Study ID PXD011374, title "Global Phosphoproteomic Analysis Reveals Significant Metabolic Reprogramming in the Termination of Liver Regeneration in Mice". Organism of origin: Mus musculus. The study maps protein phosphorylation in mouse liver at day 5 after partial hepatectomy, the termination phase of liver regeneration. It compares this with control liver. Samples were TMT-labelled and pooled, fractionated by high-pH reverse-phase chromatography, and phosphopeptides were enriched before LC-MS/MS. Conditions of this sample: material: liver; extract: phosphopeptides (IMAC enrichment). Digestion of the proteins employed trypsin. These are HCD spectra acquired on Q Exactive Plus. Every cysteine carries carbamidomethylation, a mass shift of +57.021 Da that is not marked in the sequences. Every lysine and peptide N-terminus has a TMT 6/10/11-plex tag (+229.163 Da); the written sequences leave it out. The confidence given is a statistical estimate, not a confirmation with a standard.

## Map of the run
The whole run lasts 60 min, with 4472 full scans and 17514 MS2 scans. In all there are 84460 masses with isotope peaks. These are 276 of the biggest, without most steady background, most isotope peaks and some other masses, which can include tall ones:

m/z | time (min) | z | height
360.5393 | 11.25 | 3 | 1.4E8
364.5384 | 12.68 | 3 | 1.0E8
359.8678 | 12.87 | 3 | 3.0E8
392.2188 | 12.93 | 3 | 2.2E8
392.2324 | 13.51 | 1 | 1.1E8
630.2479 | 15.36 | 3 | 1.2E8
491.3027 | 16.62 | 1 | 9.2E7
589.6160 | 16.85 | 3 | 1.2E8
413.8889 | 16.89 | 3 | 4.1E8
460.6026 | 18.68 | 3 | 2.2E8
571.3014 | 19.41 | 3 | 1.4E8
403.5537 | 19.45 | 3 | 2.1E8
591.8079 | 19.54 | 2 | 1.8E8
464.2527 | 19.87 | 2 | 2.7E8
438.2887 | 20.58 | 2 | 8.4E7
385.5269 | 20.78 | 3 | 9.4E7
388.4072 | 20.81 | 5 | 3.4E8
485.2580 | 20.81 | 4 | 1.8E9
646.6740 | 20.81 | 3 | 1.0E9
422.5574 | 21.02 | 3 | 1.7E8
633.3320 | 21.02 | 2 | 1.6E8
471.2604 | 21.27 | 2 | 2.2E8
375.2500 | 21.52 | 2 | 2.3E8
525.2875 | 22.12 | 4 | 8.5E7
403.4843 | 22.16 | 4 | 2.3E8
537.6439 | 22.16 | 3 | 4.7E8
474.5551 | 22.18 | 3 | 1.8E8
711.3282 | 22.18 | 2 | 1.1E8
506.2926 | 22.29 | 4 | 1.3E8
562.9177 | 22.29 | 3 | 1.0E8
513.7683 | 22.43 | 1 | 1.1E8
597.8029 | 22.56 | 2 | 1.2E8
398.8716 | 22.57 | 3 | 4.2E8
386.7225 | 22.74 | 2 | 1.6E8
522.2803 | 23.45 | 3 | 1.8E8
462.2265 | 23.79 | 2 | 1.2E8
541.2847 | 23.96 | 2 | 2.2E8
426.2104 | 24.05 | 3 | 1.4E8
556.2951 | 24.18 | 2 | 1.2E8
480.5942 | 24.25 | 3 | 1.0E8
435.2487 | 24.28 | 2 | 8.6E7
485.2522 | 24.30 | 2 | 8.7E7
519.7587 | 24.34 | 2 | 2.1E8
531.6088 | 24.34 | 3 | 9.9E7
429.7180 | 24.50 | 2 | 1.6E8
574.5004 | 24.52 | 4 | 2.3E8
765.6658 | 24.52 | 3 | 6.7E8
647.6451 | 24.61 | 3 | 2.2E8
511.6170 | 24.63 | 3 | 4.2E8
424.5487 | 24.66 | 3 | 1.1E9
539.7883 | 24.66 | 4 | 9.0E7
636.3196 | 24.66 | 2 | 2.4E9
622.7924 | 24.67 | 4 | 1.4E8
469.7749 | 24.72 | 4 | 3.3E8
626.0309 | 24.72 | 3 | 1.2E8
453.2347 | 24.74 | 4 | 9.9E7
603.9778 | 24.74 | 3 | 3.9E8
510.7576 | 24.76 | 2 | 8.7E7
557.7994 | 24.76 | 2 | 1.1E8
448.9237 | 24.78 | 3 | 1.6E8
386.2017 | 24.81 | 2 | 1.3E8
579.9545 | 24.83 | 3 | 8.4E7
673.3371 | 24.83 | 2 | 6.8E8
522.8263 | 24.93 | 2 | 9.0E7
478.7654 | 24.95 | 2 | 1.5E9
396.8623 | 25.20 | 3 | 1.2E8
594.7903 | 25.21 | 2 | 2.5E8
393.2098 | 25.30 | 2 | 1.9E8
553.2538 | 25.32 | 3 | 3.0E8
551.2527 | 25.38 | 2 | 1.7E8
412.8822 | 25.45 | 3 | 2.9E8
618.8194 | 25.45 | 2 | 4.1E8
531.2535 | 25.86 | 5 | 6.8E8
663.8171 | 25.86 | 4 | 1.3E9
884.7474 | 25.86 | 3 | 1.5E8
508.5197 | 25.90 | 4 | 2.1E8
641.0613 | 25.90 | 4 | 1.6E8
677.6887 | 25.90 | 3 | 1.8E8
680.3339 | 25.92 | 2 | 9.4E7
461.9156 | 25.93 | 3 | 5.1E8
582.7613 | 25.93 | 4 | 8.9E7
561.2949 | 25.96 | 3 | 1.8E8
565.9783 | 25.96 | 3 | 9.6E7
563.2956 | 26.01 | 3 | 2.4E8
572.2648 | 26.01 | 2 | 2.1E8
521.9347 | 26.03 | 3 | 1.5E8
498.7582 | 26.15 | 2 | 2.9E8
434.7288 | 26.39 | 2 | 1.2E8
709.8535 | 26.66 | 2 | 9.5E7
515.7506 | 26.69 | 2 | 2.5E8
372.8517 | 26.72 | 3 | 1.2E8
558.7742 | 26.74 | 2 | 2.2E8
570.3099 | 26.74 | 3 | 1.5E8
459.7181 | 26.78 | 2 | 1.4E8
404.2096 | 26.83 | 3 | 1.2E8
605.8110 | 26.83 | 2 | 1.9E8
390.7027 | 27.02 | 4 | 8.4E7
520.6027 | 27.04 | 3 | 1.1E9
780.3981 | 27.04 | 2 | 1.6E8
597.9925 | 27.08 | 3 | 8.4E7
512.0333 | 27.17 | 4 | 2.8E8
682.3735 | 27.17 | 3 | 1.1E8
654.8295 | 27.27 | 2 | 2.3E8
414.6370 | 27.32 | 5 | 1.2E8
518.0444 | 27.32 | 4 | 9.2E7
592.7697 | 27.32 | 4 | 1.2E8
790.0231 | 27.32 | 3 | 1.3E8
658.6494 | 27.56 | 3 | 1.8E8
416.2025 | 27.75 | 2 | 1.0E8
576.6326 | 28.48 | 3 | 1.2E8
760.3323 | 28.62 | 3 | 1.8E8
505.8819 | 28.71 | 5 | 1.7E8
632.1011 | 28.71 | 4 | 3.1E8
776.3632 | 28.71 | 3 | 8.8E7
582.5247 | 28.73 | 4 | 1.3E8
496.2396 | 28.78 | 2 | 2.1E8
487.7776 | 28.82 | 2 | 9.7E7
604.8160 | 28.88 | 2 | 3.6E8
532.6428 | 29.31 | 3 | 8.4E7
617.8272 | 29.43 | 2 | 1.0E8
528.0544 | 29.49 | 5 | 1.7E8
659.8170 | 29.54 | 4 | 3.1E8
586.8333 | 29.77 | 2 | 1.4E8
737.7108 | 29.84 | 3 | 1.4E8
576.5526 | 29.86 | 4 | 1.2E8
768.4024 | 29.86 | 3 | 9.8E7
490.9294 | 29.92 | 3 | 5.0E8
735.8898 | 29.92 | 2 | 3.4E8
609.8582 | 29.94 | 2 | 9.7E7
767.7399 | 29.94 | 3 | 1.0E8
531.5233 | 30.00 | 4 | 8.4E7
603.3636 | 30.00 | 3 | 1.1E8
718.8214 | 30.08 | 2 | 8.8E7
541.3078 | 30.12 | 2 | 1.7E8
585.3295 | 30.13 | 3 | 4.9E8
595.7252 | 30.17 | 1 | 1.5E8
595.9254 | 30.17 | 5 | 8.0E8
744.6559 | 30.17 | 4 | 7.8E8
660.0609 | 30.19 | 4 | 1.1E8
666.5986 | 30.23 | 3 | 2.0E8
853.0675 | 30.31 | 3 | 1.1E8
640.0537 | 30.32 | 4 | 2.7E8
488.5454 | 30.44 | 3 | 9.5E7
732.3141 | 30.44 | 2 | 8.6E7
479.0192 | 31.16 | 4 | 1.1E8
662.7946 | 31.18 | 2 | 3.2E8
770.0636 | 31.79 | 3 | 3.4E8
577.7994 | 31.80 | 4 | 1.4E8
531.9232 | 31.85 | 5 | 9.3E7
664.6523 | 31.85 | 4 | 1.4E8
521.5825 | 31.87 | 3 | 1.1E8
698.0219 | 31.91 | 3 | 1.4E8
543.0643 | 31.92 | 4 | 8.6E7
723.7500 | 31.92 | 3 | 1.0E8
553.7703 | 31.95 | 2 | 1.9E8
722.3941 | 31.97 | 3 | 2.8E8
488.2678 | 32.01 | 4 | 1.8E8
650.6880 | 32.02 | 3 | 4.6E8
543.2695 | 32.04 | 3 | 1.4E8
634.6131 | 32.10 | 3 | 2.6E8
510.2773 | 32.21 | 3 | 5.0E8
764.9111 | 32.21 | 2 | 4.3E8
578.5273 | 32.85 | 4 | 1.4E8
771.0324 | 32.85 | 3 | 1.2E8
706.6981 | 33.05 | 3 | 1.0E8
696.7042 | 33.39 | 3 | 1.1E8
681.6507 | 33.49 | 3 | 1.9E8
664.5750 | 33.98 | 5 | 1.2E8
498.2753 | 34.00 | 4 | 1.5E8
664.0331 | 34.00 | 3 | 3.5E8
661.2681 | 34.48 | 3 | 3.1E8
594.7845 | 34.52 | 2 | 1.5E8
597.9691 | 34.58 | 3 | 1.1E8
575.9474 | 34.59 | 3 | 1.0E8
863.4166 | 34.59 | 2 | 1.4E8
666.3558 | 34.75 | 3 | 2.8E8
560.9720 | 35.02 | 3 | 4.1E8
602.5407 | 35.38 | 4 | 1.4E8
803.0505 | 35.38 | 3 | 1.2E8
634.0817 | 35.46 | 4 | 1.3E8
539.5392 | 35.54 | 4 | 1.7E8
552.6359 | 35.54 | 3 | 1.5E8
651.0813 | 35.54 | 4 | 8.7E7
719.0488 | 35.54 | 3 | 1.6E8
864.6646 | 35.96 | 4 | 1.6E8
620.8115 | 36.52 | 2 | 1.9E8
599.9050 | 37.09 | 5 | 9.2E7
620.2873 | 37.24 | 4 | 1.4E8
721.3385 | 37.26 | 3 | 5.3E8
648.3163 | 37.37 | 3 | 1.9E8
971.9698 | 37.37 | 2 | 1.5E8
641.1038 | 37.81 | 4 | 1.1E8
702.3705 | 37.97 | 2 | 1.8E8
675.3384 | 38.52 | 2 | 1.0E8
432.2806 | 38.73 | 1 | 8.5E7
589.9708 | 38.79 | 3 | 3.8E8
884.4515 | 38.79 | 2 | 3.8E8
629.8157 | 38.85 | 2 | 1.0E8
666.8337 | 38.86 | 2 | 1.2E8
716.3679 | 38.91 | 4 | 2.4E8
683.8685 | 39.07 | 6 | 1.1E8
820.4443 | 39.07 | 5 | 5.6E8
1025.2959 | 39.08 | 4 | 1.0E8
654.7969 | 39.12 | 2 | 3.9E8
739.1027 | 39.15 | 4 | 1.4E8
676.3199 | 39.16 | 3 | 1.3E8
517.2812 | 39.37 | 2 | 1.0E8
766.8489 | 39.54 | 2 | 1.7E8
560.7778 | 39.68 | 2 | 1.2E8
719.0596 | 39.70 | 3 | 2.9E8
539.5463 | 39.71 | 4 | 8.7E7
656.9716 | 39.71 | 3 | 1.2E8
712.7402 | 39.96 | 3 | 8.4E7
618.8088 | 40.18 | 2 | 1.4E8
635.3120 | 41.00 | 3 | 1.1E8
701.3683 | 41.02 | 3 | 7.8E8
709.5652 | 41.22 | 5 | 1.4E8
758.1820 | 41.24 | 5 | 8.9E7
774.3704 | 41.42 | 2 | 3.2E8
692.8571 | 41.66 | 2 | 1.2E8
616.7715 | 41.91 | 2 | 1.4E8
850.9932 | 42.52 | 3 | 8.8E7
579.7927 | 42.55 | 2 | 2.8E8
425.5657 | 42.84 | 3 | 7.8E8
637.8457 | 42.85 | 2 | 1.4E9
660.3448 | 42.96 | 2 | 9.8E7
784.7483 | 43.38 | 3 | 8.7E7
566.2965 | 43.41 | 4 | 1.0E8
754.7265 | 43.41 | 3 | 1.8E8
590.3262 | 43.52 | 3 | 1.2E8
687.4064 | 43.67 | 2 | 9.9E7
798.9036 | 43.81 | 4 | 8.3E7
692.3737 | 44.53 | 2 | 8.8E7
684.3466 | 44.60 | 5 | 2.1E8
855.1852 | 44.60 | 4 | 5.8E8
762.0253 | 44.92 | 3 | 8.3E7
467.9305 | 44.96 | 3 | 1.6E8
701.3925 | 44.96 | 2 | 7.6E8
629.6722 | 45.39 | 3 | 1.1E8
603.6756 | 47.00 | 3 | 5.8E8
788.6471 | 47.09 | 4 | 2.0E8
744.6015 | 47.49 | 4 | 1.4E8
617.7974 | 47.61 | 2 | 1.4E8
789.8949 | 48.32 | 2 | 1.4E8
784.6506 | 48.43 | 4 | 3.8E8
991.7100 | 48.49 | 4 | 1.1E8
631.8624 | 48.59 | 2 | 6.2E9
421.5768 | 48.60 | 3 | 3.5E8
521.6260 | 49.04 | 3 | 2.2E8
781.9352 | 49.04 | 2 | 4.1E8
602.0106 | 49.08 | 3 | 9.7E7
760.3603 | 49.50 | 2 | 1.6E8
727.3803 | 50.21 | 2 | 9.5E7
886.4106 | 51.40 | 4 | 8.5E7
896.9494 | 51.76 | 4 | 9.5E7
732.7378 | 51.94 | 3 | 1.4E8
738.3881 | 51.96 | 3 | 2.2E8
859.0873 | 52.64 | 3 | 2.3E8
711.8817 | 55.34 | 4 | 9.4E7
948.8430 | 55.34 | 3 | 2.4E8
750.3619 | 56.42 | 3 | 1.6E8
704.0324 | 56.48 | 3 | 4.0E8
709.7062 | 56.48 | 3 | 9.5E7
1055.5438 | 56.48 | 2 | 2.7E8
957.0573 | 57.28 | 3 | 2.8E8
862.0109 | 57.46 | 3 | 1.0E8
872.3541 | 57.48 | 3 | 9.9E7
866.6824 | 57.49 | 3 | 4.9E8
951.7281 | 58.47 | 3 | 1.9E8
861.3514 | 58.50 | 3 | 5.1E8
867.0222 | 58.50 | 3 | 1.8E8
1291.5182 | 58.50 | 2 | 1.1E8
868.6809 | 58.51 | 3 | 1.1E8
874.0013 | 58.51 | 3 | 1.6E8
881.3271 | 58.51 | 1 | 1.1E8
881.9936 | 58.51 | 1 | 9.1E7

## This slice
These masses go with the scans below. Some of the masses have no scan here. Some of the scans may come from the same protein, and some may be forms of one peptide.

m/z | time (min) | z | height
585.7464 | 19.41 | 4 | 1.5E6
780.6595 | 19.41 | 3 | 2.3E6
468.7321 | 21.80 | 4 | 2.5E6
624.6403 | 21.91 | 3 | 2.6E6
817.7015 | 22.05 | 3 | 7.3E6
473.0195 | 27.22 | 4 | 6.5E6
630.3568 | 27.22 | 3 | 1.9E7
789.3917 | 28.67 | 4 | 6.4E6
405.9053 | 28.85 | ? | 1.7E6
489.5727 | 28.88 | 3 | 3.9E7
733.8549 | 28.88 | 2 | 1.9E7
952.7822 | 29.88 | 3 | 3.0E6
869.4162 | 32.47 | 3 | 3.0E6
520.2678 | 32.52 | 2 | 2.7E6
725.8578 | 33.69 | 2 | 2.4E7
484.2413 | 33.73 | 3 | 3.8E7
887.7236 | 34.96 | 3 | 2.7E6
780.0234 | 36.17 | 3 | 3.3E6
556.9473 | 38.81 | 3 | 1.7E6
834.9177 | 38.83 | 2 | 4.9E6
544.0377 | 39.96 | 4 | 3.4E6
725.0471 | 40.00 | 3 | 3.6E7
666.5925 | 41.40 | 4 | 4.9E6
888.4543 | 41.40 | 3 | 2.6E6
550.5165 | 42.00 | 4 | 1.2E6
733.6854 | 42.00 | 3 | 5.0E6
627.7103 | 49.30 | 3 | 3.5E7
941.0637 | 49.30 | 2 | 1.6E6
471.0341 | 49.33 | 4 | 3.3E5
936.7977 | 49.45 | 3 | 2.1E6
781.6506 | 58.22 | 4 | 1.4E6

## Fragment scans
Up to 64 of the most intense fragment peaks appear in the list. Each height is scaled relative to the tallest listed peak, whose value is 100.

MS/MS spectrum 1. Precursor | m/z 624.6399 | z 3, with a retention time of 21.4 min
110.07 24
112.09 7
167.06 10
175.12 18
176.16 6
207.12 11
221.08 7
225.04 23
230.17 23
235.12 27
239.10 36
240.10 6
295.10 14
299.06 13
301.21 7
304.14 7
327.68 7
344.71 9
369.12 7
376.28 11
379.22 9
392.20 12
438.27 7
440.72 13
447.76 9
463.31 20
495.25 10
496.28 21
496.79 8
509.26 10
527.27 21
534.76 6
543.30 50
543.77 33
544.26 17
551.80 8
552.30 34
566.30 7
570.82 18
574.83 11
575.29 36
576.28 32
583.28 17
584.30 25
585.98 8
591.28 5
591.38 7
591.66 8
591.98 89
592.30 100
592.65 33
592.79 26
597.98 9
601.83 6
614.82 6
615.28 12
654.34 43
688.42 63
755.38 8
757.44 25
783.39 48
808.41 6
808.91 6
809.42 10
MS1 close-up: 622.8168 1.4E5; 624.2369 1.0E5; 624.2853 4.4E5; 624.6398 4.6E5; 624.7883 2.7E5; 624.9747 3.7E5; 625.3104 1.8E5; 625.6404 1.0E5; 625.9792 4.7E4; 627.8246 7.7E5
Fragment annotation: imm. H (110.07), int(PH-28) (207.12), intact tag (230.17), int(PH) (235.12), b1 (301.21), b4^2 (327.68), y4^2 (344.71), y1 (376.28), y5-98^2 (379.22), b5^2 (392.20), b2 (438.27), b6^2 (440.72), y6-98^2 (447.76), y2 (463.31), y7-98^2 (496.28), b7^2 (509.26), b8-98^2 (543.77), precursor-98^3 (591.98), b4 (654.34), y4 (688.42), y5-98 (757.44), b5 (783.39)
Putative peptide: AHTDEPHS(ph)PQSK
Conf.: confident, 99%
Other possibilities: none in contention

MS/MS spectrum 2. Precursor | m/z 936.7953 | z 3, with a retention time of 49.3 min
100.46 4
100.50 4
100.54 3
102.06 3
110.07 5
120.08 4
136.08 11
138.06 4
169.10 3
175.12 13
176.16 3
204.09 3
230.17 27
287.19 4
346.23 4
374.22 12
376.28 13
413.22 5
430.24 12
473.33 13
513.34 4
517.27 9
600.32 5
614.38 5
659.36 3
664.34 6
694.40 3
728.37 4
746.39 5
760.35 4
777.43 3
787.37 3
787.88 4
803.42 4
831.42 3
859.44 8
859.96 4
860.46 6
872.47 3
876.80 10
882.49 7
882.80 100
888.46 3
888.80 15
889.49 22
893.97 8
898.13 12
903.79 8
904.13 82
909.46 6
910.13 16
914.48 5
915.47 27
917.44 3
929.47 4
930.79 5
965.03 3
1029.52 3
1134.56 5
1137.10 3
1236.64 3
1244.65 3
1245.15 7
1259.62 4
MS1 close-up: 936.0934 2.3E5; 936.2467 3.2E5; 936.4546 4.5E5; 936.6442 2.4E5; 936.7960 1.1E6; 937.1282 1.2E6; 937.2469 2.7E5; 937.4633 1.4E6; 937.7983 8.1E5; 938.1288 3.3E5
Fragment annotation: imm. E (102.06), imm. F (120.08), y1 (175.12), intact tag (230.17), b1 (287.19), a2 (346.23), b2 (374.22), y4-17 (413.22), y4 (430.24), y5 (517.27), b4 (600.32), y6 (664.34), b5 (760.35), y7 (777.43), y8-64 (860.46), b13-98^2 (893.97), precursor-98^3 (904.13), precursor-64^3 (915.47), precursor-18^3 (930.79), b8 (1029.52), b10 (1259.62)
Putative peptide: GSPECVGLTETKS(ph)M(ox)IFSPASR
Conf.: leaning, 65%
Other possibilities: GSPECVGLTET(ph)KSM(ox)IFSPASR (doubtful, 25%); GSPECVGLT(ph)ETKSM(ox)IFSPASR (doubtful, 5%)
Positional isomers that this scan does not fully resolve.

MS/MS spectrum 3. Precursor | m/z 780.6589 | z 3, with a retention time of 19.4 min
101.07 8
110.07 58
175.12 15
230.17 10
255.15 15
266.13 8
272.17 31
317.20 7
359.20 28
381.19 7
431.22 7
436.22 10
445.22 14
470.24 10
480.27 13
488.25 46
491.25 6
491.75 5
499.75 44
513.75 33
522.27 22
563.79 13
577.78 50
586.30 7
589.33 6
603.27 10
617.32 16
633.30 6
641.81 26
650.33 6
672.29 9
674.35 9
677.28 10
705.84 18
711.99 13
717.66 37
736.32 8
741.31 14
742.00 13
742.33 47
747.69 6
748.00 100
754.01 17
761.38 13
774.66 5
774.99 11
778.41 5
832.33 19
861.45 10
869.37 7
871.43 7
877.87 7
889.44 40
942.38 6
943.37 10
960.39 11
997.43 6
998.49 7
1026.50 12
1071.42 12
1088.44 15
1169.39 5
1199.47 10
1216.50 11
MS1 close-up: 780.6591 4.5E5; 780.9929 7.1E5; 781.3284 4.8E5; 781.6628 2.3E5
Fragment annotation: imm. Q (101.07), imm. H (110.07), y1 (175.12), intact tag (230.17), y2-17 (255.15), int(QH) (266.13), y2 (272.17), b1 (317.20), y3 (359.20), b5^2 (381.19), b6-18^2 (436.22), b6^2 (445.22), y4-18 (470.24), b2 (480.27), y4 (488.25), b7^2 (513.75), b8^2 (577.78), a3 (589.33), y5 (603.27), b3 (617.32), b9-17^2 (633.30), b9^2 (641.81), y6-98 (672.29), b4 (674.35), y11-98^2 (677.28), b10^2 (705.84), y12-98^2 (741.31), precursor-98^3 (748.00), b5 (761.38), precursor-18^3 (774.66), precursor-17^3 (774.99), y7-98 (832.33), a6 (861.45), b6-18 (871.43), b13-98^2 (877.87), b6 (889.44), y8-98 (960.39), b7 (1026.50), y9-98 (1088.44), y9-17 (1169.39), y10-98 (1216.50)
Putative peptide: SYHGSQHQQQCS(ph)DESPR
Conf.: confident, 99%
Other possibilities: none in contention

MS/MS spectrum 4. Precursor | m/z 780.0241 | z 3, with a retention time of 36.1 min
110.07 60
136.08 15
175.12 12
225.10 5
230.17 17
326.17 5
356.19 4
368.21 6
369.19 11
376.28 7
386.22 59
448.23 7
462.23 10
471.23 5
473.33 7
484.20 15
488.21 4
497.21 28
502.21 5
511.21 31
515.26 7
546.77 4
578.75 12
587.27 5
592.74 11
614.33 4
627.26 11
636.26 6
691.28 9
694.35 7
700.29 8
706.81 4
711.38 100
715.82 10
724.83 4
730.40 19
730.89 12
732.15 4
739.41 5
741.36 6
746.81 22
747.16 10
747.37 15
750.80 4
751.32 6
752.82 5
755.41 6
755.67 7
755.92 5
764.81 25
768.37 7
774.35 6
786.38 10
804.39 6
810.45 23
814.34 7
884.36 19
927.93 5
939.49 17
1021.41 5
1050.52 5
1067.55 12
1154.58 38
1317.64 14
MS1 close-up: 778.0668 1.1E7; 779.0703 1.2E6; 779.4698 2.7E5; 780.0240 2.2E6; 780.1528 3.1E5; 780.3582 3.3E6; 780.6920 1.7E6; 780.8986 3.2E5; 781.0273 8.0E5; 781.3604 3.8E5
Fragment annotation: imm. H (110.07), imm. Y (136.08), y1 (175.12), intact tag (230.17), int(EVP) (326.17), y6^2 (356.19), y3-17 (369.19), y3 (386.22), b7-98^2 (462.23), b2 (484.20), b7-18^2 (502.21), b7^2 (511.21), y4 (515.26), b9-98^2 (587.27), b8^2 (592.74), y5 (614.33), b9-18^2 (627.26), b9^2 (636.26), b10-18^2 (691.28), y6-17 (694.35), b10^2 (700.29), y6 (711.38), b11-98^2 (715.82), precursor-98^3 (747.37), b5-18 (751.32), b11^2 (764.81), precursor-17^3 (774.35), b6-98 (786.38), y7 (810.45), b12^2 (814.34), b6 (884.36), y16^2 (927.93), y8 (939.49), b7 (1021.41), y9-17 (1050.52), y9 (1067.55), y10 (1154.58), y11 (1317.64)
Putative peptide: SS(ph)PSTDHYSQEVPVEPNR
Conf.: leaning, 75%
Other possibilities: S(ph)SPSTDHYSQEVPVEPNR (doubtful, 20%)
Positional isomers that this scan does not fully resolve.

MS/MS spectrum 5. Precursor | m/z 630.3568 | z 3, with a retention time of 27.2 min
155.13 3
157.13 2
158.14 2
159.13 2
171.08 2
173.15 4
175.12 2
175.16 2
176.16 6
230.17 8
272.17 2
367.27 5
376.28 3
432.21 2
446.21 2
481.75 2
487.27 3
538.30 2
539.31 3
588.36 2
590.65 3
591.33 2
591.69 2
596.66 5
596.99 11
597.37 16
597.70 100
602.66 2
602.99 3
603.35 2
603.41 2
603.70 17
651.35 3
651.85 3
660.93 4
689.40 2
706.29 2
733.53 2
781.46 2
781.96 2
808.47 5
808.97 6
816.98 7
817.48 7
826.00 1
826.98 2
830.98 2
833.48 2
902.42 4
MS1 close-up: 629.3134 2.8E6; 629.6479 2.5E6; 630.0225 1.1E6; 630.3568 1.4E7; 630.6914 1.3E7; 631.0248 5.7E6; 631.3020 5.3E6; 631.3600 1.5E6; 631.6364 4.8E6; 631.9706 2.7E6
Fragment annotation: intact tag (230.17), y2^2 (367.27), y1 (376.28), precursor-98^3 (597.70), y4^2 (603.41), y5^2 (660.93), y2 (733.53)
Putative peptide: S(ph)GDDKDKK
Conf.: confident, 98%
Other possibilities: none in contention

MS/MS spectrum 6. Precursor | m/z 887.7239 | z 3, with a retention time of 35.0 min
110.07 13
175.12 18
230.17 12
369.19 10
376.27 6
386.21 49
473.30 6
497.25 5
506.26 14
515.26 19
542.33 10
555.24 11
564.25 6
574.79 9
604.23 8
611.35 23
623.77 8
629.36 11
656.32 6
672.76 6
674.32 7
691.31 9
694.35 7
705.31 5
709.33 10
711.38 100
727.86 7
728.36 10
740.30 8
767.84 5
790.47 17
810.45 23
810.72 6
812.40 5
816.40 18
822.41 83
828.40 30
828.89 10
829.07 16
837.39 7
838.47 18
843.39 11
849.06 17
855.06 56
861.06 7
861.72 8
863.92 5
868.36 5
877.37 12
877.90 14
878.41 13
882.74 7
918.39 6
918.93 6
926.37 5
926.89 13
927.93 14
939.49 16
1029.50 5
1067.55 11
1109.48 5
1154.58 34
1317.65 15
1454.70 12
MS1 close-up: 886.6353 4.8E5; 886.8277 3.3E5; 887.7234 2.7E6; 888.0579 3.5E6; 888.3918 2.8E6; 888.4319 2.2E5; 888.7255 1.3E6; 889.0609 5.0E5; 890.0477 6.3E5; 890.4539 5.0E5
Fragment annotation: imm. H (110.07), y1 (175.12), intact tag (230.17), y3-17 (369.19), y3 (386.21), b2 (473.30), y4-18 (497.25), y4 (515.26), b3-18 (542.33), b8-98^2 (555.24), b8^2 (604.23), b9-98^2 (623.77), b4-98 (629.36), b9^2 (672.76), y6-17 (694.35), b10-98^2 (705.31), b4-18 (709.33), y6 (711.38), y12^2 (727.86), y12^2+i (728.36), y7 (810.45), precursor-98^3 (855.06), b13-98^2 (877.37), y16-98^2 (918.93), b13^2 (926.37), y8 (939.49), y9 (1067.55), b8-98 (1109.48), y10 (1154.58), y11 (1317.65), y12 (1454.70)
Putative peptide: SRSS(ph)PS(ph)TDHYSQEVPVEPNR
Conf.: tentative, 40%
Other possibilities: SRS(ph)S(ph)PSTDHYSQEVPVEPNR (doubtful, 25%); SRS(ph)SPS(ph)TDHYSQEVPVEPNR (doubtful, 10%); SRSS(ph)PST(ph)DHYSQEVPVEPNR (doubtful, 10%)
Positional isomers that this scan does not fully resolve.

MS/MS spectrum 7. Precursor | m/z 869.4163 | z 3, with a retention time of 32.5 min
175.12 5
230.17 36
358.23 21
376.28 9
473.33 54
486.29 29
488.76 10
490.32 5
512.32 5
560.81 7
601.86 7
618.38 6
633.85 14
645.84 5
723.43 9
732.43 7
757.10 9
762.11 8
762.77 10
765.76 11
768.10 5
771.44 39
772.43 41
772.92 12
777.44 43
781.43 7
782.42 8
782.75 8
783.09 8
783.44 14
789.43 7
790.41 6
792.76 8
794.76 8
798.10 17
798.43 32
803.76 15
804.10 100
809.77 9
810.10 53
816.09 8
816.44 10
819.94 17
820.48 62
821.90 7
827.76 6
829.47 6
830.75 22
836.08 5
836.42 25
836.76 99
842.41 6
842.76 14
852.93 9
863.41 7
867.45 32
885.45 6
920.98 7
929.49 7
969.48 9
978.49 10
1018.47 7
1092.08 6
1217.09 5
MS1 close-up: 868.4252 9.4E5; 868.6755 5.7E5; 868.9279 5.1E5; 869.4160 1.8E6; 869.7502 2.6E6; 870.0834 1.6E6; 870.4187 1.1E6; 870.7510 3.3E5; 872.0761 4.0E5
Fragment annotation: intact tag (230.17), b1 (358.23), y1 (376.28), y2 (473.33), b2 (486.29), y7^2 (560.81), y9-98^2 (645.84), b5 (798.43), precursor-98^3 (836.76), precursor-18^3 (863.41), b6-98 (867.45), b15-98^2 (1018.47)
Putative peptide: QQPSQS(ph)PRTS(ph)PNRLS(ph)PK
Conf.: tentative, 50%
Other possibilities: QQPSQS(ph)PRT(ph)SPNRLS(ph)PK (doubtful, 25%); QQPSQS(ph)PRT(ph)S(ph)PNRLSPK (doubtful, 5%); other (doubtful, 20%)
Positional isomers that this scan does not fully resolve.

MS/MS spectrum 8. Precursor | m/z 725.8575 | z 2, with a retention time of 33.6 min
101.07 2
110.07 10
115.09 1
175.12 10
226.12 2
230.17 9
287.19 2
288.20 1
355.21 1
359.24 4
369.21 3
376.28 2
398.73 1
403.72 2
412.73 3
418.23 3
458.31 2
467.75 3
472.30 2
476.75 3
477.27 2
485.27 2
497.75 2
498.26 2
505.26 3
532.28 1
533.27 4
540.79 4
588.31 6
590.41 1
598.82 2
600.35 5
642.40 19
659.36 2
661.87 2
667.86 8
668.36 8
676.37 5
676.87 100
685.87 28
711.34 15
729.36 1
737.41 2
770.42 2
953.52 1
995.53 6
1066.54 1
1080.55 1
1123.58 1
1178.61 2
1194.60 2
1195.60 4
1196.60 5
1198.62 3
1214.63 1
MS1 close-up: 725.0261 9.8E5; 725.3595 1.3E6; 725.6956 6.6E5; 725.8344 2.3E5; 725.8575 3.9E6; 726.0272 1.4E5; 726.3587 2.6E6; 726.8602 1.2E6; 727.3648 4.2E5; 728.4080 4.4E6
Fragment annotation: imm. H (110.07), y1 (175.12), intact tag (230.17), b1 (287.19), y2 (288.20), y3 (359.24), b2 (418.23), y4 (458.31), a3 (477.27), b8-98^2 (497.75), b3 (505.26), b9-98^2 (533.27), y6 (642.40), precursor-98^2 (676.87), b5-98 (711.34), y10-98 (1066.54), b10-98 (1178.61)
Putative peptide: GMSHS(ph)PSVALR
Conf.: fairly confident, 95%
Other possibilities: none in contention

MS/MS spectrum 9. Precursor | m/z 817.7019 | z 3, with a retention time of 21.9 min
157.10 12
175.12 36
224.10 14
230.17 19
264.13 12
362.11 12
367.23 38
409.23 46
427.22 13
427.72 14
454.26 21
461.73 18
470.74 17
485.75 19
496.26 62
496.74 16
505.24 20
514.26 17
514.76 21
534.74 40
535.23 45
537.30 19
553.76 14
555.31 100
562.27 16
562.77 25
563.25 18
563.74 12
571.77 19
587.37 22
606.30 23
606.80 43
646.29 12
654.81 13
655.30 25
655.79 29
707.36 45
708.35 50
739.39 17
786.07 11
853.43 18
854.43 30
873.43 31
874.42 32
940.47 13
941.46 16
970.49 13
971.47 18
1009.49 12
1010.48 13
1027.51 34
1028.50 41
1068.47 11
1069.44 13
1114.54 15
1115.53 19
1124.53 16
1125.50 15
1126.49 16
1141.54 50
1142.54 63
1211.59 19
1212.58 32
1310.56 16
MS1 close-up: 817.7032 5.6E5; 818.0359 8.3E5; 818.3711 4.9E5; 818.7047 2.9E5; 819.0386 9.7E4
Fragment annotation: none made
Putative peptide: no peptide assigned

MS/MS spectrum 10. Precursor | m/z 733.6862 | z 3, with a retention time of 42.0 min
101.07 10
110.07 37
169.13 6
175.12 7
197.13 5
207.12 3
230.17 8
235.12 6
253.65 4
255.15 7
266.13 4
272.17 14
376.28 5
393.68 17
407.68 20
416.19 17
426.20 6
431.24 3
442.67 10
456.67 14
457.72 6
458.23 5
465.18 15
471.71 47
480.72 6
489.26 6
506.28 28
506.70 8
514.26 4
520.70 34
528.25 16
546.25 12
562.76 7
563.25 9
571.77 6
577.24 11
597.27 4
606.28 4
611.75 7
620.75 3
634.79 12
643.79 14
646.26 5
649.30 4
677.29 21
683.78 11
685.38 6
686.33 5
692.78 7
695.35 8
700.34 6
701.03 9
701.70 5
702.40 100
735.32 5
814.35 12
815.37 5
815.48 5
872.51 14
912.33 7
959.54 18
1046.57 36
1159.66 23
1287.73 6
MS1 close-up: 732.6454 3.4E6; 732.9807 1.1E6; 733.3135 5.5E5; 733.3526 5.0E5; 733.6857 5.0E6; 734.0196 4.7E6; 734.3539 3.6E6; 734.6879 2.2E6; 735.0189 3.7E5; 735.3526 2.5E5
Fragment annotation: imm. Q (101.07), imm. H (110.07), int(PV-28) (169.13), y1 (175.12), int(PV) (197.13), int(PH-28) (207.12), intact tag (230.17), int(PH) (235.12), y4^2 (253.65), y2-17 (255.15), int(HQ) (266.13), y2 (272.17), b5-98^2 (407.68), int(PVPH) (431.24), b5^2 (456.67), b6-98^2 (471.71), y4-17 (489.26), y4 (506.28), b6^2 (520.70), b7-98^2 (528.25), b3-98 (546.25), b8-98^2 (571.77), b7^2 (577.24), b8-18^2 (611.75), b8^2 (620.75), b10-98^2 (643.79), b4-98 (677.29), b10-18^2 (683.78), y6-17 (685.38), b10^2 (692.78), b11-98^2 (700.34), precursor-98^3 (701.03), y6 (702.40), b5-98 (814.35), y8 (872.51), b5 (912.33), y9 (959.54), y10 (1046.57), y11 (1159.66), y12 (1287.73)
Putative peptide: S(ph)CSMHQLSSGIPVPHPR
Conf.: fairly confident, 85%
Other possibilities: SCS(ph)MHQLSSGIPVPHPR (doubtful, 15%)
Positional isomers that this scan does not fully resolve.

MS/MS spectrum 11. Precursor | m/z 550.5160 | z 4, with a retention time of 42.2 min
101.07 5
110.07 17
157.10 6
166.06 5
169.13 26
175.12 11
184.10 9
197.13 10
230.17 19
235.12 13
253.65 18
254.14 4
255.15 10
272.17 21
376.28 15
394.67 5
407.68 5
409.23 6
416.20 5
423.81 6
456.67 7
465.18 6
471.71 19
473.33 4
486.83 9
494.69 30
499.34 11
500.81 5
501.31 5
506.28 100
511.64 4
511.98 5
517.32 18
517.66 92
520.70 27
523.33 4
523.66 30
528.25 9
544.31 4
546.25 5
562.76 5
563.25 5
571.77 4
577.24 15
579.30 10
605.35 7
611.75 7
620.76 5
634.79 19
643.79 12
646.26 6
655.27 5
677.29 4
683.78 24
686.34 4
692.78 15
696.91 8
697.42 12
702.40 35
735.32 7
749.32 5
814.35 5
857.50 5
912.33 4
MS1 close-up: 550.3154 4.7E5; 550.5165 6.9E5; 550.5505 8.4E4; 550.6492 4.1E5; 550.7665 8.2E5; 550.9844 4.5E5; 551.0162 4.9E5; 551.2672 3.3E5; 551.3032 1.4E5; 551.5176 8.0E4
The same neutral mass as scan 10, at another charge and at about the same time. The peaks in common include scan 10's b7^2, b8^2, b10^2, y1, y2, y4, y4^2 and y6.
Fragment annotation: imm. Q (101.07), imm. H (110.07), int(PV-28) (169.13), y1 (175.12), int(PV) (197.13), intact tag (230.17), int(PH) (235.12), y4^2 (253.65), y2-17 (255.15), y2 (272.17), b5-98^2 (407.68), y3 (409.23), b5^2 (456.67), b6-98^2 (471.71), y4 (506.28), b6^2 (520.70), b7-98^2 (528.25), b8-98^2 (571.77), b7^2 (577.24), y5 (605.35), b8-18^2 (611.75), b8^2 (620.76), b10-98^2 (643.79), b9-18^2 (655.27), b4-98 (677.29), b10-18^2 (683.78), b10^2 (692.78), y6 (702.40), b11^2 (749.32), b5-98 (814.35), b5 (912.33)
Putative peptide: S(ph)CSMHQLSSGIPVPHPR
Conf.: leaning, 65%
Other possibilities: SCS(ph)MHQLSSGIPVPHPR (doubtful, 30%)
Positional isomers that this scan does not fully resolve.

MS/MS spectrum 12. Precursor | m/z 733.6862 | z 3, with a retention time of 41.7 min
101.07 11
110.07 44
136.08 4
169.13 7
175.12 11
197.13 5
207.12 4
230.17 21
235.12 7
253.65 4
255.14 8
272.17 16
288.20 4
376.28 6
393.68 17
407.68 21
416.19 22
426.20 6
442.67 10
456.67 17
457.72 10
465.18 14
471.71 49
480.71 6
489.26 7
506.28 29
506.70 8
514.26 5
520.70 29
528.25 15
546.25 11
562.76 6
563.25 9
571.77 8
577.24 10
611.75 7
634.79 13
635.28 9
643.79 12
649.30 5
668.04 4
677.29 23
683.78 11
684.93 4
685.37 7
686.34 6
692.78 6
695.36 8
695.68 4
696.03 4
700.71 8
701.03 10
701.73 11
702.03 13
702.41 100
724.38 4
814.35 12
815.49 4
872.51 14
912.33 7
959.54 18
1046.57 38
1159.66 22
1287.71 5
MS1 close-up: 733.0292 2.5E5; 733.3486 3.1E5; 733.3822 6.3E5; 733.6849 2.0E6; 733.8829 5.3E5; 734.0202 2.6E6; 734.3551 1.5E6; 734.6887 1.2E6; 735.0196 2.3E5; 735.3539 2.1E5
Same precursor as scan 10 and at about the same time. The peaks in common include scan 10's y4, y4^2, y6, y8, y9, y10, y11 and y12.
Fragment annotation: imm. Q (101.07), imm. H (110.07), int(PV-28) (169.13), y1 (175.12), int(PV) (197.13), int(PH-28) (207.12), intact tag (230.17), int(PH) (235.12), y4^2 (253.65), y2-17 (255.14), y2 (272.17), b5-98^2 (407.68), b5^2 (456.67), b6-98^2 (471.71), y4-17 (489.26), y4 (506.28), b6^2 (520.70), b7-98^2 (528.25), b3-98 (546.25), b8-98^2 (571.77), b7^2 (577.24), b8-18^2 (611.75), b10-98^2 (643.79), b4-98 (677.29), b10-18^2 (683.78), y6-17 (685.37), b10^2 (692.78), precursor-98^3 (701.03), y6 (702.41), b5-98 (814.35), y7 (815.49), y8 (872.51), b5 (912.33), y9 (959.54), y10 (1046.57), y11 (1159.66), y12 (1287.71)
Putative peptide: S(ph)CSMHQLSSGIPVPHPR
Conf.: fairly confident, 85%
Other possibilities: SCS(ph)MHQLSSGIPVPHPR (doubtful, 15%)
Positional isomers that this scan does not fully resolve.

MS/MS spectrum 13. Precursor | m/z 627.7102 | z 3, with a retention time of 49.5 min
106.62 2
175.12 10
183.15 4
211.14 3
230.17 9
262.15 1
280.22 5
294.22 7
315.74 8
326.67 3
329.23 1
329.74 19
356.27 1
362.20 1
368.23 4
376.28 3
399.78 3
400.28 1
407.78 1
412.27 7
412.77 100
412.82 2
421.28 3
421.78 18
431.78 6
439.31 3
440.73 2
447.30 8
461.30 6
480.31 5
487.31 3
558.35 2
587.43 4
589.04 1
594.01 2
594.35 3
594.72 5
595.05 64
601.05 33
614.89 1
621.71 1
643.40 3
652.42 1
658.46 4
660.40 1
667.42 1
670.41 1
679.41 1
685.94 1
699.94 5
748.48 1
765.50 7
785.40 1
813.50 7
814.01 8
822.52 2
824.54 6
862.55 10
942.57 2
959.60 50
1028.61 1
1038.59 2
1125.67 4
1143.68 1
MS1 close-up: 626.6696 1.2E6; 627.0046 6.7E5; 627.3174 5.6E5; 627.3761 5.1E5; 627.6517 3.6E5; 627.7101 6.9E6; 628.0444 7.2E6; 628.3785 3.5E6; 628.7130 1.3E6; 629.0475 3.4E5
Fragment annotation: y1 (175.12), int(PL-28) (183.15), int(PL) (211.14), intact tag (230.17), b1^2 (294.22), b2^2 (329.74), y3-17 (368.23), b4-98^2 (412.77), y8^2 (431.78), b5-98^2 (461.30), y9^2 (480.31), b1 (587.43), precursor-98^3 (595.05), b8-98^2 (614.89), precursor-18^3 (621.71), b9-98^2 (643.40), b2 (658.46), b10-98^2 (699.94), y7-17 (748.48), y7 (765.50), b4-98 (824.54), y8 (862.55), y9-17 (942.57), y9 (959.60), y11-98 (1125.67)
Putative peptide: KAPS(ph)PPPLGLPLR
Conf.: confident, 99%
Other possibilities: none in contention

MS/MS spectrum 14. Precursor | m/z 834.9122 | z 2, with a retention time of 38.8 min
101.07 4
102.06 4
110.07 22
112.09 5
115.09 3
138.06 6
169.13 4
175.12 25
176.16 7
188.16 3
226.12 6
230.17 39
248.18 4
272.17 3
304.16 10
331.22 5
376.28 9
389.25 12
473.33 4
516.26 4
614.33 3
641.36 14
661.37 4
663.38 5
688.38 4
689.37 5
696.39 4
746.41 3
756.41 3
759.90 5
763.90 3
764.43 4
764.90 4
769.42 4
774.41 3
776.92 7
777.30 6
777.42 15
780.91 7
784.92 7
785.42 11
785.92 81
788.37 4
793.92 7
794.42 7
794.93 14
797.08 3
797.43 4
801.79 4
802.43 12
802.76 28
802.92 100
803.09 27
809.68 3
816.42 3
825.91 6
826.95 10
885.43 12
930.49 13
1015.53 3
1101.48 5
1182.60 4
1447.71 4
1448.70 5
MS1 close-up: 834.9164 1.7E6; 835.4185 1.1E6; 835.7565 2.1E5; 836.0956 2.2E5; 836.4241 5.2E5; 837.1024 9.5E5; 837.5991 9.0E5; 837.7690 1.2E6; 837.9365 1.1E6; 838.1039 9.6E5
Fragment annotation: imm. E (102.06), imm. R-17 (112.09), y1 (175.12), intact tag (230.17), y3 (389.25), b4-98 (641.36), precursor-98^2 (785.92), y7-17 (816.42), precursor-18^2 (825.91), y8 (930.49), b9-98 (1182.60)
Putative peptide: DRAS(ph)PESLDLTR
Conf.: fairly confident, 90%
Other possibilities: none in contention

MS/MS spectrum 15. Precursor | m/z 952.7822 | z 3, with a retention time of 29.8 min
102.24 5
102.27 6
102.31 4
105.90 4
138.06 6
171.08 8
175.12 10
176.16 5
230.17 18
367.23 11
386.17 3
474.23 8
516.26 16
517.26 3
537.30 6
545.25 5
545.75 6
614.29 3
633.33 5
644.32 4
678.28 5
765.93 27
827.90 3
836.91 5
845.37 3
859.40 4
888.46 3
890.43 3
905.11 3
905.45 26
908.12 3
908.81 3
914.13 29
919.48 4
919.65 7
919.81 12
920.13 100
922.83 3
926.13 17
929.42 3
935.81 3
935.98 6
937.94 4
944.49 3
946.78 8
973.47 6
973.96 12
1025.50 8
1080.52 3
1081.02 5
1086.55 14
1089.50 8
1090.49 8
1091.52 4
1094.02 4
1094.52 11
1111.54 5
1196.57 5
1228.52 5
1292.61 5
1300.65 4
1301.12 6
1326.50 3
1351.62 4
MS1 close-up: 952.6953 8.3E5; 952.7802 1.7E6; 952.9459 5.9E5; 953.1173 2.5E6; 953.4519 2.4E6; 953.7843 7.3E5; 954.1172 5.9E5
Fragment annotation: y1 (175.12), intact tag (230.17), b1 (367.23), b3-98 (537.30), y6 (633.33), y12^2 (765.93), b12-98^2 (836.91), y8 (890.43), precursor-98^3 (920.13), y16-17^2 (935.98), y16^2 (944.49), precursor-18^3 (946.78), y10 (1086.55), y19^2 (1111.54), y21-98^2 (1196.57), b10-98 (1228.52), b10 (1326.50)
Putative peptide: HTS(ph)CSSAGNDSKPVQEASNVSR
Conf.: leaning, 65%
Other possibilities: HT(ph)SCSSAGNDSKPVQEASNVSR (doubtful, 10%); HTSCSS(ph)AGNDSKPVQEASNVSR (doubtful, 10%); HTSCS(ph)SAGNDSKPVQEASNVSR (doubtful, 5%)
Positional isomers that this scan does not fully resolve.

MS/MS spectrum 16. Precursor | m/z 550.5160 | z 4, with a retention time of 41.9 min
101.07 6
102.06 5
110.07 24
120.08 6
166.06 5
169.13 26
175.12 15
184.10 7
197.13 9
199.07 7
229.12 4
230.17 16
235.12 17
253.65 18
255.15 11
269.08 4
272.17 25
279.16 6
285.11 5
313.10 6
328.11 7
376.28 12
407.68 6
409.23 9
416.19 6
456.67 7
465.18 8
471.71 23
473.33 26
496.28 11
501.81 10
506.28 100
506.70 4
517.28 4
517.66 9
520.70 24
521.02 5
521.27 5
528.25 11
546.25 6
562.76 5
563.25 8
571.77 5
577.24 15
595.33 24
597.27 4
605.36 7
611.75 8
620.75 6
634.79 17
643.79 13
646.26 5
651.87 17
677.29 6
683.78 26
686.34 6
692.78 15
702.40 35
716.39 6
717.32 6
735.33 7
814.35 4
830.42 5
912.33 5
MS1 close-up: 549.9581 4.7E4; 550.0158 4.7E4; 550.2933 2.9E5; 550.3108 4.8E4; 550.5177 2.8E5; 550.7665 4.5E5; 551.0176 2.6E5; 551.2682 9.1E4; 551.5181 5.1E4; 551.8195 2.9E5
Same neutral mass as scan 10, at another charge and at about the same time. Recurring here: that scan's b7^2, b8^2, b10^2, y1, y2, y4, y4^2 and y6.
Fragment annotation: imm. Q (101.07), imm. H (110.07), int(PV-28) (169.13), y1 (175.12), int(PV) (197.13), intact tag (230.17), int(PH) (235.12), y4^2 (253.65), y2-17 (255.15), y2 (272.17), b5-98^2 (407.68), y3 (409.23), b5^2 (456.67), b6-98^2 (471.71), y4 (506.28), b6^2 (520.70), b7-98^2 (528.25), b8-98^2 (571.77), b7^2 (577.24), y5 (605.36), b8-18^2 (611.75), b8^2 (620.75), b10-98^2 (643.79), b4-98 (677.29), b10-18^2 (683.78), b10^2 (692.78), y6 (702.40), b5-98 (814.35), b5 (912.33)
Putative peptide: S(ph)CSMHQLSSGIPVPHPR
Conf.: leaning, 70%
Other possibilities: SCS(ph)MHQLSSGIPVPHPR (doubtful, 30%)
Positional isomers that this scan does not fully resolve.

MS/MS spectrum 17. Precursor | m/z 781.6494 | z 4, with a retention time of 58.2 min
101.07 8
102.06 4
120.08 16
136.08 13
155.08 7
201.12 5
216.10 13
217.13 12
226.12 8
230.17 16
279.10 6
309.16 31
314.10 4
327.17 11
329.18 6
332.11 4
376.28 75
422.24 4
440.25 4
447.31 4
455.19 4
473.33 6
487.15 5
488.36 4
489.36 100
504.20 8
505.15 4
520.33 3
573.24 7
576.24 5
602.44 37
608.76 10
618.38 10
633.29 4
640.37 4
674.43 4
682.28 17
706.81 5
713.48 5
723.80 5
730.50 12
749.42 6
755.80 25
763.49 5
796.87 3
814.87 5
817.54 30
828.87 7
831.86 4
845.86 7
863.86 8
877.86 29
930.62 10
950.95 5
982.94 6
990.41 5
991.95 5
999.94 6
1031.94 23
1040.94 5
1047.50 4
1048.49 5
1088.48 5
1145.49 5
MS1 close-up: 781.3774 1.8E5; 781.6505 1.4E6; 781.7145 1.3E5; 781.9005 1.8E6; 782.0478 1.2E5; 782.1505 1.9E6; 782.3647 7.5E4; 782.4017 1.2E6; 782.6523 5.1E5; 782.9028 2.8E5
Fragment annotation: imm. Q (101.07), imm. E (102.06), imm. F (120.08), imm. Y (136.08), int(PG) (155.08), int(IS) (201.12), int(SQ) (216.10), int(PGA) (226.12), intact tag (230.17), int(PGAT) (327.17), int(ISQ) (329.18), y1 (376.28), int(PGATI) (440.25), y2 (489.36), b7^2 (573.24), y3 (602.44), b8^2 (608.76), b9-98^2 (633.29), b4-98 (640.37), b9^2 (682.28), b10-98^2 (706.81), y4-17 (713.48), y4 (730.50), b10^2 (755.80), y5 (817.54), b12-98^2 (828.87), b12^2 (877.86), y6 (930.62), b15^2 (990.41), b16-98^2 (991.95), b16-18^2 (1031.94), b16^2 (1040.94), b7-98 (1047.50), b17-98^2 (1048.49), b17-18^2 (1088.48), b7 (1145.49)
Putative peptide: RANS(ph)YEDAM(ox)M(ox)PFPGATIISQLLK
Conf.: confident, 99%
Other possibilities: none in contention

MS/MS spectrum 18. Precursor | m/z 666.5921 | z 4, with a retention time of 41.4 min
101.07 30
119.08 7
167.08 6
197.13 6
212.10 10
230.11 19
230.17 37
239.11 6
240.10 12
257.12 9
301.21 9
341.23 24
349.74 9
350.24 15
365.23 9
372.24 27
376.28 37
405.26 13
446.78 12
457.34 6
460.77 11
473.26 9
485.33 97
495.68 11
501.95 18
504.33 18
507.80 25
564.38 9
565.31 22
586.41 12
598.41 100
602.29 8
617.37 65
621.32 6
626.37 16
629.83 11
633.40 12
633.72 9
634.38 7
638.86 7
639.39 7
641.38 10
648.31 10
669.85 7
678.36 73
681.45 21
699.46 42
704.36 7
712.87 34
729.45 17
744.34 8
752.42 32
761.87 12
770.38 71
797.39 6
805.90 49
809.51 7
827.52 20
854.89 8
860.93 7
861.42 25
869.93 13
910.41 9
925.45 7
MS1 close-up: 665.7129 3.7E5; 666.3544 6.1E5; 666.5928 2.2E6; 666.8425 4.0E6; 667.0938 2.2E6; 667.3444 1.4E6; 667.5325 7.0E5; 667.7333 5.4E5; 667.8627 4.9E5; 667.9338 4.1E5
Fragment annotation: imm. Q (101.07), int(TQ-18) (212.10), int(TQ) (230.11), intact tag (230.17), int(QQ) (257.12), b1 (301.21), y4^2 (365.23), b2 (372.24), y1 (376.28), a3 (457.34), b3 (485.33), y2 (504.33), y6^2 (507.80), y7^2 (565.31), b4 (598.41), y8-17^2 (621.32), y8^2 (629.83), y9-17^2 (669.85), y9^2 (678.36), b5-18 (681.45), b5 (699.46), y10-98^2 (712.87), y4 (729.45), y10^2 (761.87), y11-98^2 (770.38), y12-98^2 (805.90), b6-18 (809.51), b6 (827.52), y12^2 (854.89), y13-98^2 (869.93), y13-17^2 (910.41)
Putative peptide: AALLTQQADS(ph)PEDREPQQK
Conf.: confident, 99%
Other possibilities: none in contention

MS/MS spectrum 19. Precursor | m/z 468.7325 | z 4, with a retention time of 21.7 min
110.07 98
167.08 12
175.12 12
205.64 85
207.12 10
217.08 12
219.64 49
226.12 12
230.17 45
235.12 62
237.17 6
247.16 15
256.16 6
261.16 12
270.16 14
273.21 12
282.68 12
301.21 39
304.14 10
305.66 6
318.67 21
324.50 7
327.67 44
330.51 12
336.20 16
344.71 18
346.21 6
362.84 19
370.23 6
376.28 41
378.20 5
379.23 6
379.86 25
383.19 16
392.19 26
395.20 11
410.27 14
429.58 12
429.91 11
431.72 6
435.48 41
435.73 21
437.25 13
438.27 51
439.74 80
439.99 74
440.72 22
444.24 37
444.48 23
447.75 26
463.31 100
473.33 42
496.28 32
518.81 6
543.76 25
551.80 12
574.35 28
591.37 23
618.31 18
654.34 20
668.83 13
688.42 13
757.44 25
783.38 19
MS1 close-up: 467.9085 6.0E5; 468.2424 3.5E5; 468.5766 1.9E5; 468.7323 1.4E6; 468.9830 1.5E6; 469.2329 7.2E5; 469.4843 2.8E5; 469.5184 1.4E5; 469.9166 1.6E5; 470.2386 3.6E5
The same neutral mass as scan 1, at another charge and at about the same time. Recurring here: scan 1's b4^2, b5, b5^2, b6^2, y1, y2, y4 and y4^2.
Fragment annotation: imm. H (110.07), int(PH-28) (207.12), int(TD) (217.08), b2^2 (219.64), int(PQ) (226.12), intact tag (230.17), int(PH) (235.12), b3-18^2 (261.16), b3^2 (270.16), a1 (273.21), b1 (301.21), b4-18^2 (318.67), b4^2 (327.67), y4-17^2 (336.20), y4^2 (344.71), y1 (376.28), y5-98^2 (379.23), b5-18^2 (383.19), b5^2 (392.19), a2 (410.27), b6-18^2 (431.72), b2 (438.27), b6^2 (440.72), precursor-98^4 (444.24), precursor-98^4+i (444.48), y6-98^2 (447.75), y2 (463.31), y7-98^2 (496.28), b8-98^2 (543.76), y3-17 (574.35), y3 (591.37), y9-98^2 (618.31), b4 (654.34), y10-98^2 (668.83), y4 (688.42), y5-98 (757.44), b5 (783.38)
Putative peptide: AHTDEPHS(ph)PQSK
Conf.: confident, 99%
Other possibilities: none in contention

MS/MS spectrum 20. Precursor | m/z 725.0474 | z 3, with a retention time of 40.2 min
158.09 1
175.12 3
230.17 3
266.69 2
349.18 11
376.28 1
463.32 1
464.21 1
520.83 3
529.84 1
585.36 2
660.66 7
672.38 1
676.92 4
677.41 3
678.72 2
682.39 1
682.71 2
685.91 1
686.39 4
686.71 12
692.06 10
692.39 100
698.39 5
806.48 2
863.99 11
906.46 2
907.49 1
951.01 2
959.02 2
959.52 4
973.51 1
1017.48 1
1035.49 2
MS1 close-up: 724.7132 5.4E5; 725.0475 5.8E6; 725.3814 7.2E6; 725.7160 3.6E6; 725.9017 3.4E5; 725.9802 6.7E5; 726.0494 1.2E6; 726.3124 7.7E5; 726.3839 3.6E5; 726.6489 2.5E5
Fragment annotation: y1-17 (158.09), y1 (175.12), intact tag (230.17), y3 (349.18), b4-98^2 (463.32), y4 (464.21), b5-98^2 (520.83), b6-98^2 (585.36), precursor-98^3 (692.39), b10-98^2 (806.48), b11-98^2 (863.99), y8 (906.46), y9-18 (1017.48), y9 (1035.49)
Putative peptide: KIS(ph)RDELSLEDSSR
Conf.: confident, 99%
Other possibilities: none in contention

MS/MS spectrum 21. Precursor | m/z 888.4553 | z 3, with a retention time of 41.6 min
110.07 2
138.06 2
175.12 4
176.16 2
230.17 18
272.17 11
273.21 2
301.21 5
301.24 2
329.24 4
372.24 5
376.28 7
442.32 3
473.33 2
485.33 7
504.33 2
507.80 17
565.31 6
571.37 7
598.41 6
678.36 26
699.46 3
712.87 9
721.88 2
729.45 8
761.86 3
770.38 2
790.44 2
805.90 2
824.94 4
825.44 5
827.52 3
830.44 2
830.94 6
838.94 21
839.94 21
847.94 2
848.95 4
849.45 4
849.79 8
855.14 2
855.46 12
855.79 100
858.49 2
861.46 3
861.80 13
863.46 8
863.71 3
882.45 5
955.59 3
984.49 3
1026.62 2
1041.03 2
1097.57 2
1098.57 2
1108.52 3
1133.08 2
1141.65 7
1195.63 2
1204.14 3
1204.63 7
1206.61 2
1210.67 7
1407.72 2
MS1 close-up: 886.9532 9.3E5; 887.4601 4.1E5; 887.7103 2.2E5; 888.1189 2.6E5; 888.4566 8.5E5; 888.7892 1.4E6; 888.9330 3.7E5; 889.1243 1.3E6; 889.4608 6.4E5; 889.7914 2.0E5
The same neutral mass as scan 18, in a different charge state and at about the same time. Recurring here: that scan's b6, y1, y2, y4, y6^2, y7^2, y9^2 and y10^2.
Fragment annotation: intact tag (230.17), a1 (273.21), b1 (301.21), b2 (372.24), y1 (376.28), b3 (485.33), y2 (504.33), y6^2 (507.80), y7^2 (565.31), b4 (598.41), y9^2 (678.36), b5 (699.46), y10-98^2 (712.87), y4 (729.45), y10^2 (761.86), y11-98^2 (770.38), y12-98^2 (805.90), b6 (827.52), precursor-98^3 (855.79), y5 (858.49), precursor-18^3 (882.45), b7 (955.59), y15-98^2 (984.49), b8 (1026.62), y16-98^2 (1041.03), y17-98^2 (1097.57), y18-98^2 (1133.08), b9 (1141.65), b10-98 (1210.67)
Putative peptide: AALLTQQADS(ph)PEDREPQQK
Conf.: confident, 99%
Other possibilities: none in contention

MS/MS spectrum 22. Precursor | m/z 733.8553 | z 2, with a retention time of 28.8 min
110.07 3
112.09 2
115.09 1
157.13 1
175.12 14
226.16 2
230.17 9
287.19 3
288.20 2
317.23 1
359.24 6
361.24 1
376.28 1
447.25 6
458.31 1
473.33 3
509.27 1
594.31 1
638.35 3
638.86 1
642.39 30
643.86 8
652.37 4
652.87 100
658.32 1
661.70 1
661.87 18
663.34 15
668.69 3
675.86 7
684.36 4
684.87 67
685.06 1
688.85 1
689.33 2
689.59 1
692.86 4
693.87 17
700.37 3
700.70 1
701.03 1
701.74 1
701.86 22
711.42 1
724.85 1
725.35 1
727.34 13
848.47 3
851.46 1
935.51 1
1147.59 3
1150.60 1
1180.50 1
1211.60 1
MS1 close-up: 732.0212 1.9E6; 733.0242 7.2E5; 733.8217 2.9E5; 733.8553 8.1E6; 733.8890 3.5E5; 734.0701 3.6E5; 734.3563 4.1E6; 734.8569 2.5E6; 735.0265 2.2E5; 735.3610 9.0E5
Against scan 8, this peptide measures about 16.00 Da heavier. Recurring here: scan 8's b1, y1, y2, y3, y4 and y6.
Fragment annotation: imm. H (110.07), imm. R-17 (112.09), y1 (175.12), intact tag (230.17), b1 (287.19), y2 (288.20), y3 (359.24), y4 (458.31), y6 (642.39), b4 (658.32), precursor-98^2 (684.87), precursor-64^2 (701.86), y7-98 (711.42), precursor-18^2 (724.85), precursor-17^2 (725.35), b5-98 (727.34), y8-98 (848.47), y9-98 (935.51)
Putative peptide: GM(ox)SHS(ph)PSVALR
Conf.: confident, 99%
Other possibilities: none in contention

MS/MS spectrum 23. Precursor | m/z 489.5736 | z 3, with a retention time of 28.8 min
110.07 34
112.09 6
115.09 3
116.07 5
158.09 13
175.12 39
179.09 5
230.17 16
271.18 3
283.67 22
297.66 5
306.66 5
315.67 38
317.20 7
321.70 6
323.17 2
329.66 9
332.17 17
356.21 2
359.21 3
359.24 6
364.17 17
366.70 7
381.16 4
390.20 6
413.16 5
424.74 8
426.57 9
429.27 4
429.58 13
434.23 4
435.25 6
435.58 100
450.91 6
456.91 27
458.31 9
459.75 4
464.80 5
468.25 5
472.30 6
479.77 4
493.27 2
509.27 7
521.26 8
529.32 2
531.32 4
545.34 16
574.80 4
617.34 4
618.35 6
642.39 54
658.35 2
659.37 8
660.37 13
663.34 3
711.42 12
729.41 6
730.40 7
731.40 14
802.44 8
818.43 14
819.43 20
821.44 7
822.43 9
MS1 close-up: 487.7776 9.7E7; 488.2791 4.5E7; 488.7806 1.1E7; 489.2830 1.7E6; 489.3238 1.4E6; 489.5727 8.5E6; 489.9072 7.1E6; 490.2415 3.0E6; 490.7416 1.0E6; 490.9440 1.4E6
Same neutral mass as scan 22, in a different charge state and at about the same time. The peaks in common include that scan's y1, y3, y4 and y6.
Fragment annotation: imm. H (110.07), imm. R-17 (112.09), y1-17 (158.09), y1 (175.12), intact tag (230.17), y2-17 (271.18), y6^2 (321.70), b4^2 (329.66), y7-98^2 (356.21), y3 (359.24), b5-98^2 (364.17), b5^2 (413.16), y8-98^2 (424.74), b2 (434.23), precursor-98^3 (456.91), y4 (458.31), y9-98^2 (468.25), a3 (493.27), b3 (521.26), y5 (545.34), y6 (642.39), y7-98 (711.42)
Putative peptide: GM(ox)SHS(ph)PSVALR
Conf.: confident, 99%
Other possibilities: none in contention

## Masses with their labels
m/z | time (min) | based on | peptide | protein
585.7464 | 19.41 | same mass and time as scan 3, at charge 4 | SYHGSQHQQQCS(ph)DESPR | Shroom2
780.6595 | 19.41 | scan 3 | SYHGSQHQQQCS(ph)DESPR | Shroom2
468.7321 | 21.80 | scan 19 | AHTDEPHS(ph)PQSK | Elac2
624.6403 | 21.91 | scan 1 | AHTDEPHS(ph)PQSK | Elac2
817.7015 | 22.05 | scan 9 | unlabelled | -
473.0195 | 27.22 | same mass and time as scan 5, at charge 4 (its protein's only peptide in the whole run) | S(ph)GDDKDKK | Ccar1 (rests on one peptide)
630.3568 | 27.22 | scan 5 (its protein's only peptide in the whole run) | S(ph)GDDKDKK | Ccar1 (rests on one peptide)
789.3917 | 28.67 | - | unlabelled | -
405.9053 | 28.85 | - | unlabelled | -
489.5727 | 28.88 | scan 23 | GM(ox)SHS(ph)PSVALR | Prox1
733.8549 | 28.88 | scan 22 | GM(ox)SHS(ph)PSVALR | Prox1
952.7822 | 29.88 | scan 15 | HTS(ph)CSSAGNDSKPVQEASNVSR (site uncertain) | Stim2
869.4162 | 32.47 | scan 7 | QQPSQS(ph)PRTS(ph)PNRLS(ph)PK (only a guess) | Elac2, if the peptide is right
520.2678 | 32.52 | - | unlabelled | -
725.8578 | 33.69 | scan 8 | GMSHS(ph)PSVALR | Prox1
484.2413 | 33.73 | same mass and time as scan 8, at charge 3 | GMSHS(ph)PSVALR | Prox1
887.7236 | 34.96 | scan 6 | SRSS(ph)PS(ph)TDHYSQEVPVEPNR (site uncertain) | Shroom2
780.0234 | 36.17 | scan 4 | SS(ph)PSTDHYSQEVPVEPNR (site uncertain) | Shroom2
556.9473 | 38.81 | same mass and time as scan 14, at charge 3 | DRAS(ph)PESLDLTR | Prox1
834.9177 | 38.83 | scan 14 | DRAS(ph)PESLDLTR | Prox1
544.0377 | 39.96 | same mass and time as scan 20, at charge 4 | KIS(ph)RDELSLEDSSR | Stim2
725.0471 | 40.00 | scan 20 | KIS(ph)RDELSLEDSSR | Stim2
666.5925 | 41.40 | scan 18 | AALLTQQADS(ph)PEDREPQQK | Elac2
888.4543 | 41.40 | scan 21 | AALLTQQADS(ph)PEDREPQQK | Elac2
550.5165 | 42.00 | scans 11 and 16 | S(ph)CSMHQLSSGIPVPHPR (site uncertain) | Stim2
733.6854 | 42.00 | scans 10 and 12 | S(ph)CSMHQLSSGIPVPHPR (site uncertain) | Stim2
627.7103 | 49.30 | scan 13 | KAPS(ph)PPPLGLPLR | Shroom2
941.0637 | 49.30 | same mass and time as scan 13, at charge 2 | KAPS(ph)PPPLGLPLR | Shroom2
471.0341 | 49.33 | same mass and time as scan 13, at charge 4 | KAPS(ph)PPPLGLPLR | Shroom2
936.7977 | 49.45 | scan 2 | GSPECVGLTETKS(ph)M(ox)IFSPASR (site uncertain) | Stim2
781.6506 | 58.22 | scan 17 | RANS(ph)YEDAM(ox)M(ox)PFPGATIISQLLK | Prox1

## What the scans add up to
- Scans 1, 18, 19 and 21: 2 peptides of Zinc phosphodiesterase ELAC protein 2 (Elac2, Q80Y81). These scans cover residues 788-806 and 808-819 of its 831 residues. Scan 7 may belong here too.
- Scans 2, 10, 11, 12, 15, 16 and 20: 4 peptides of Stromal interaction molecule 2 (Stim2, P83093). These scans cover residues 624-637, 649-669 and 678-716 of its 746 residues.
- Scans 3, 4, 6 and 13: 4 peptides of Protein Shroom2 (Shroom2, A2ALU4). These scans cover residues 315-327, 429-445 and 957-976 of its 1481 residues.
- Scans 8, 14, 17, 22 and 23: 3 peptides of Prospero homeobox protein 1 (Prox1, P48437). These scans cover residues 76-98, 175-185 and 508-519 of its 737 residues.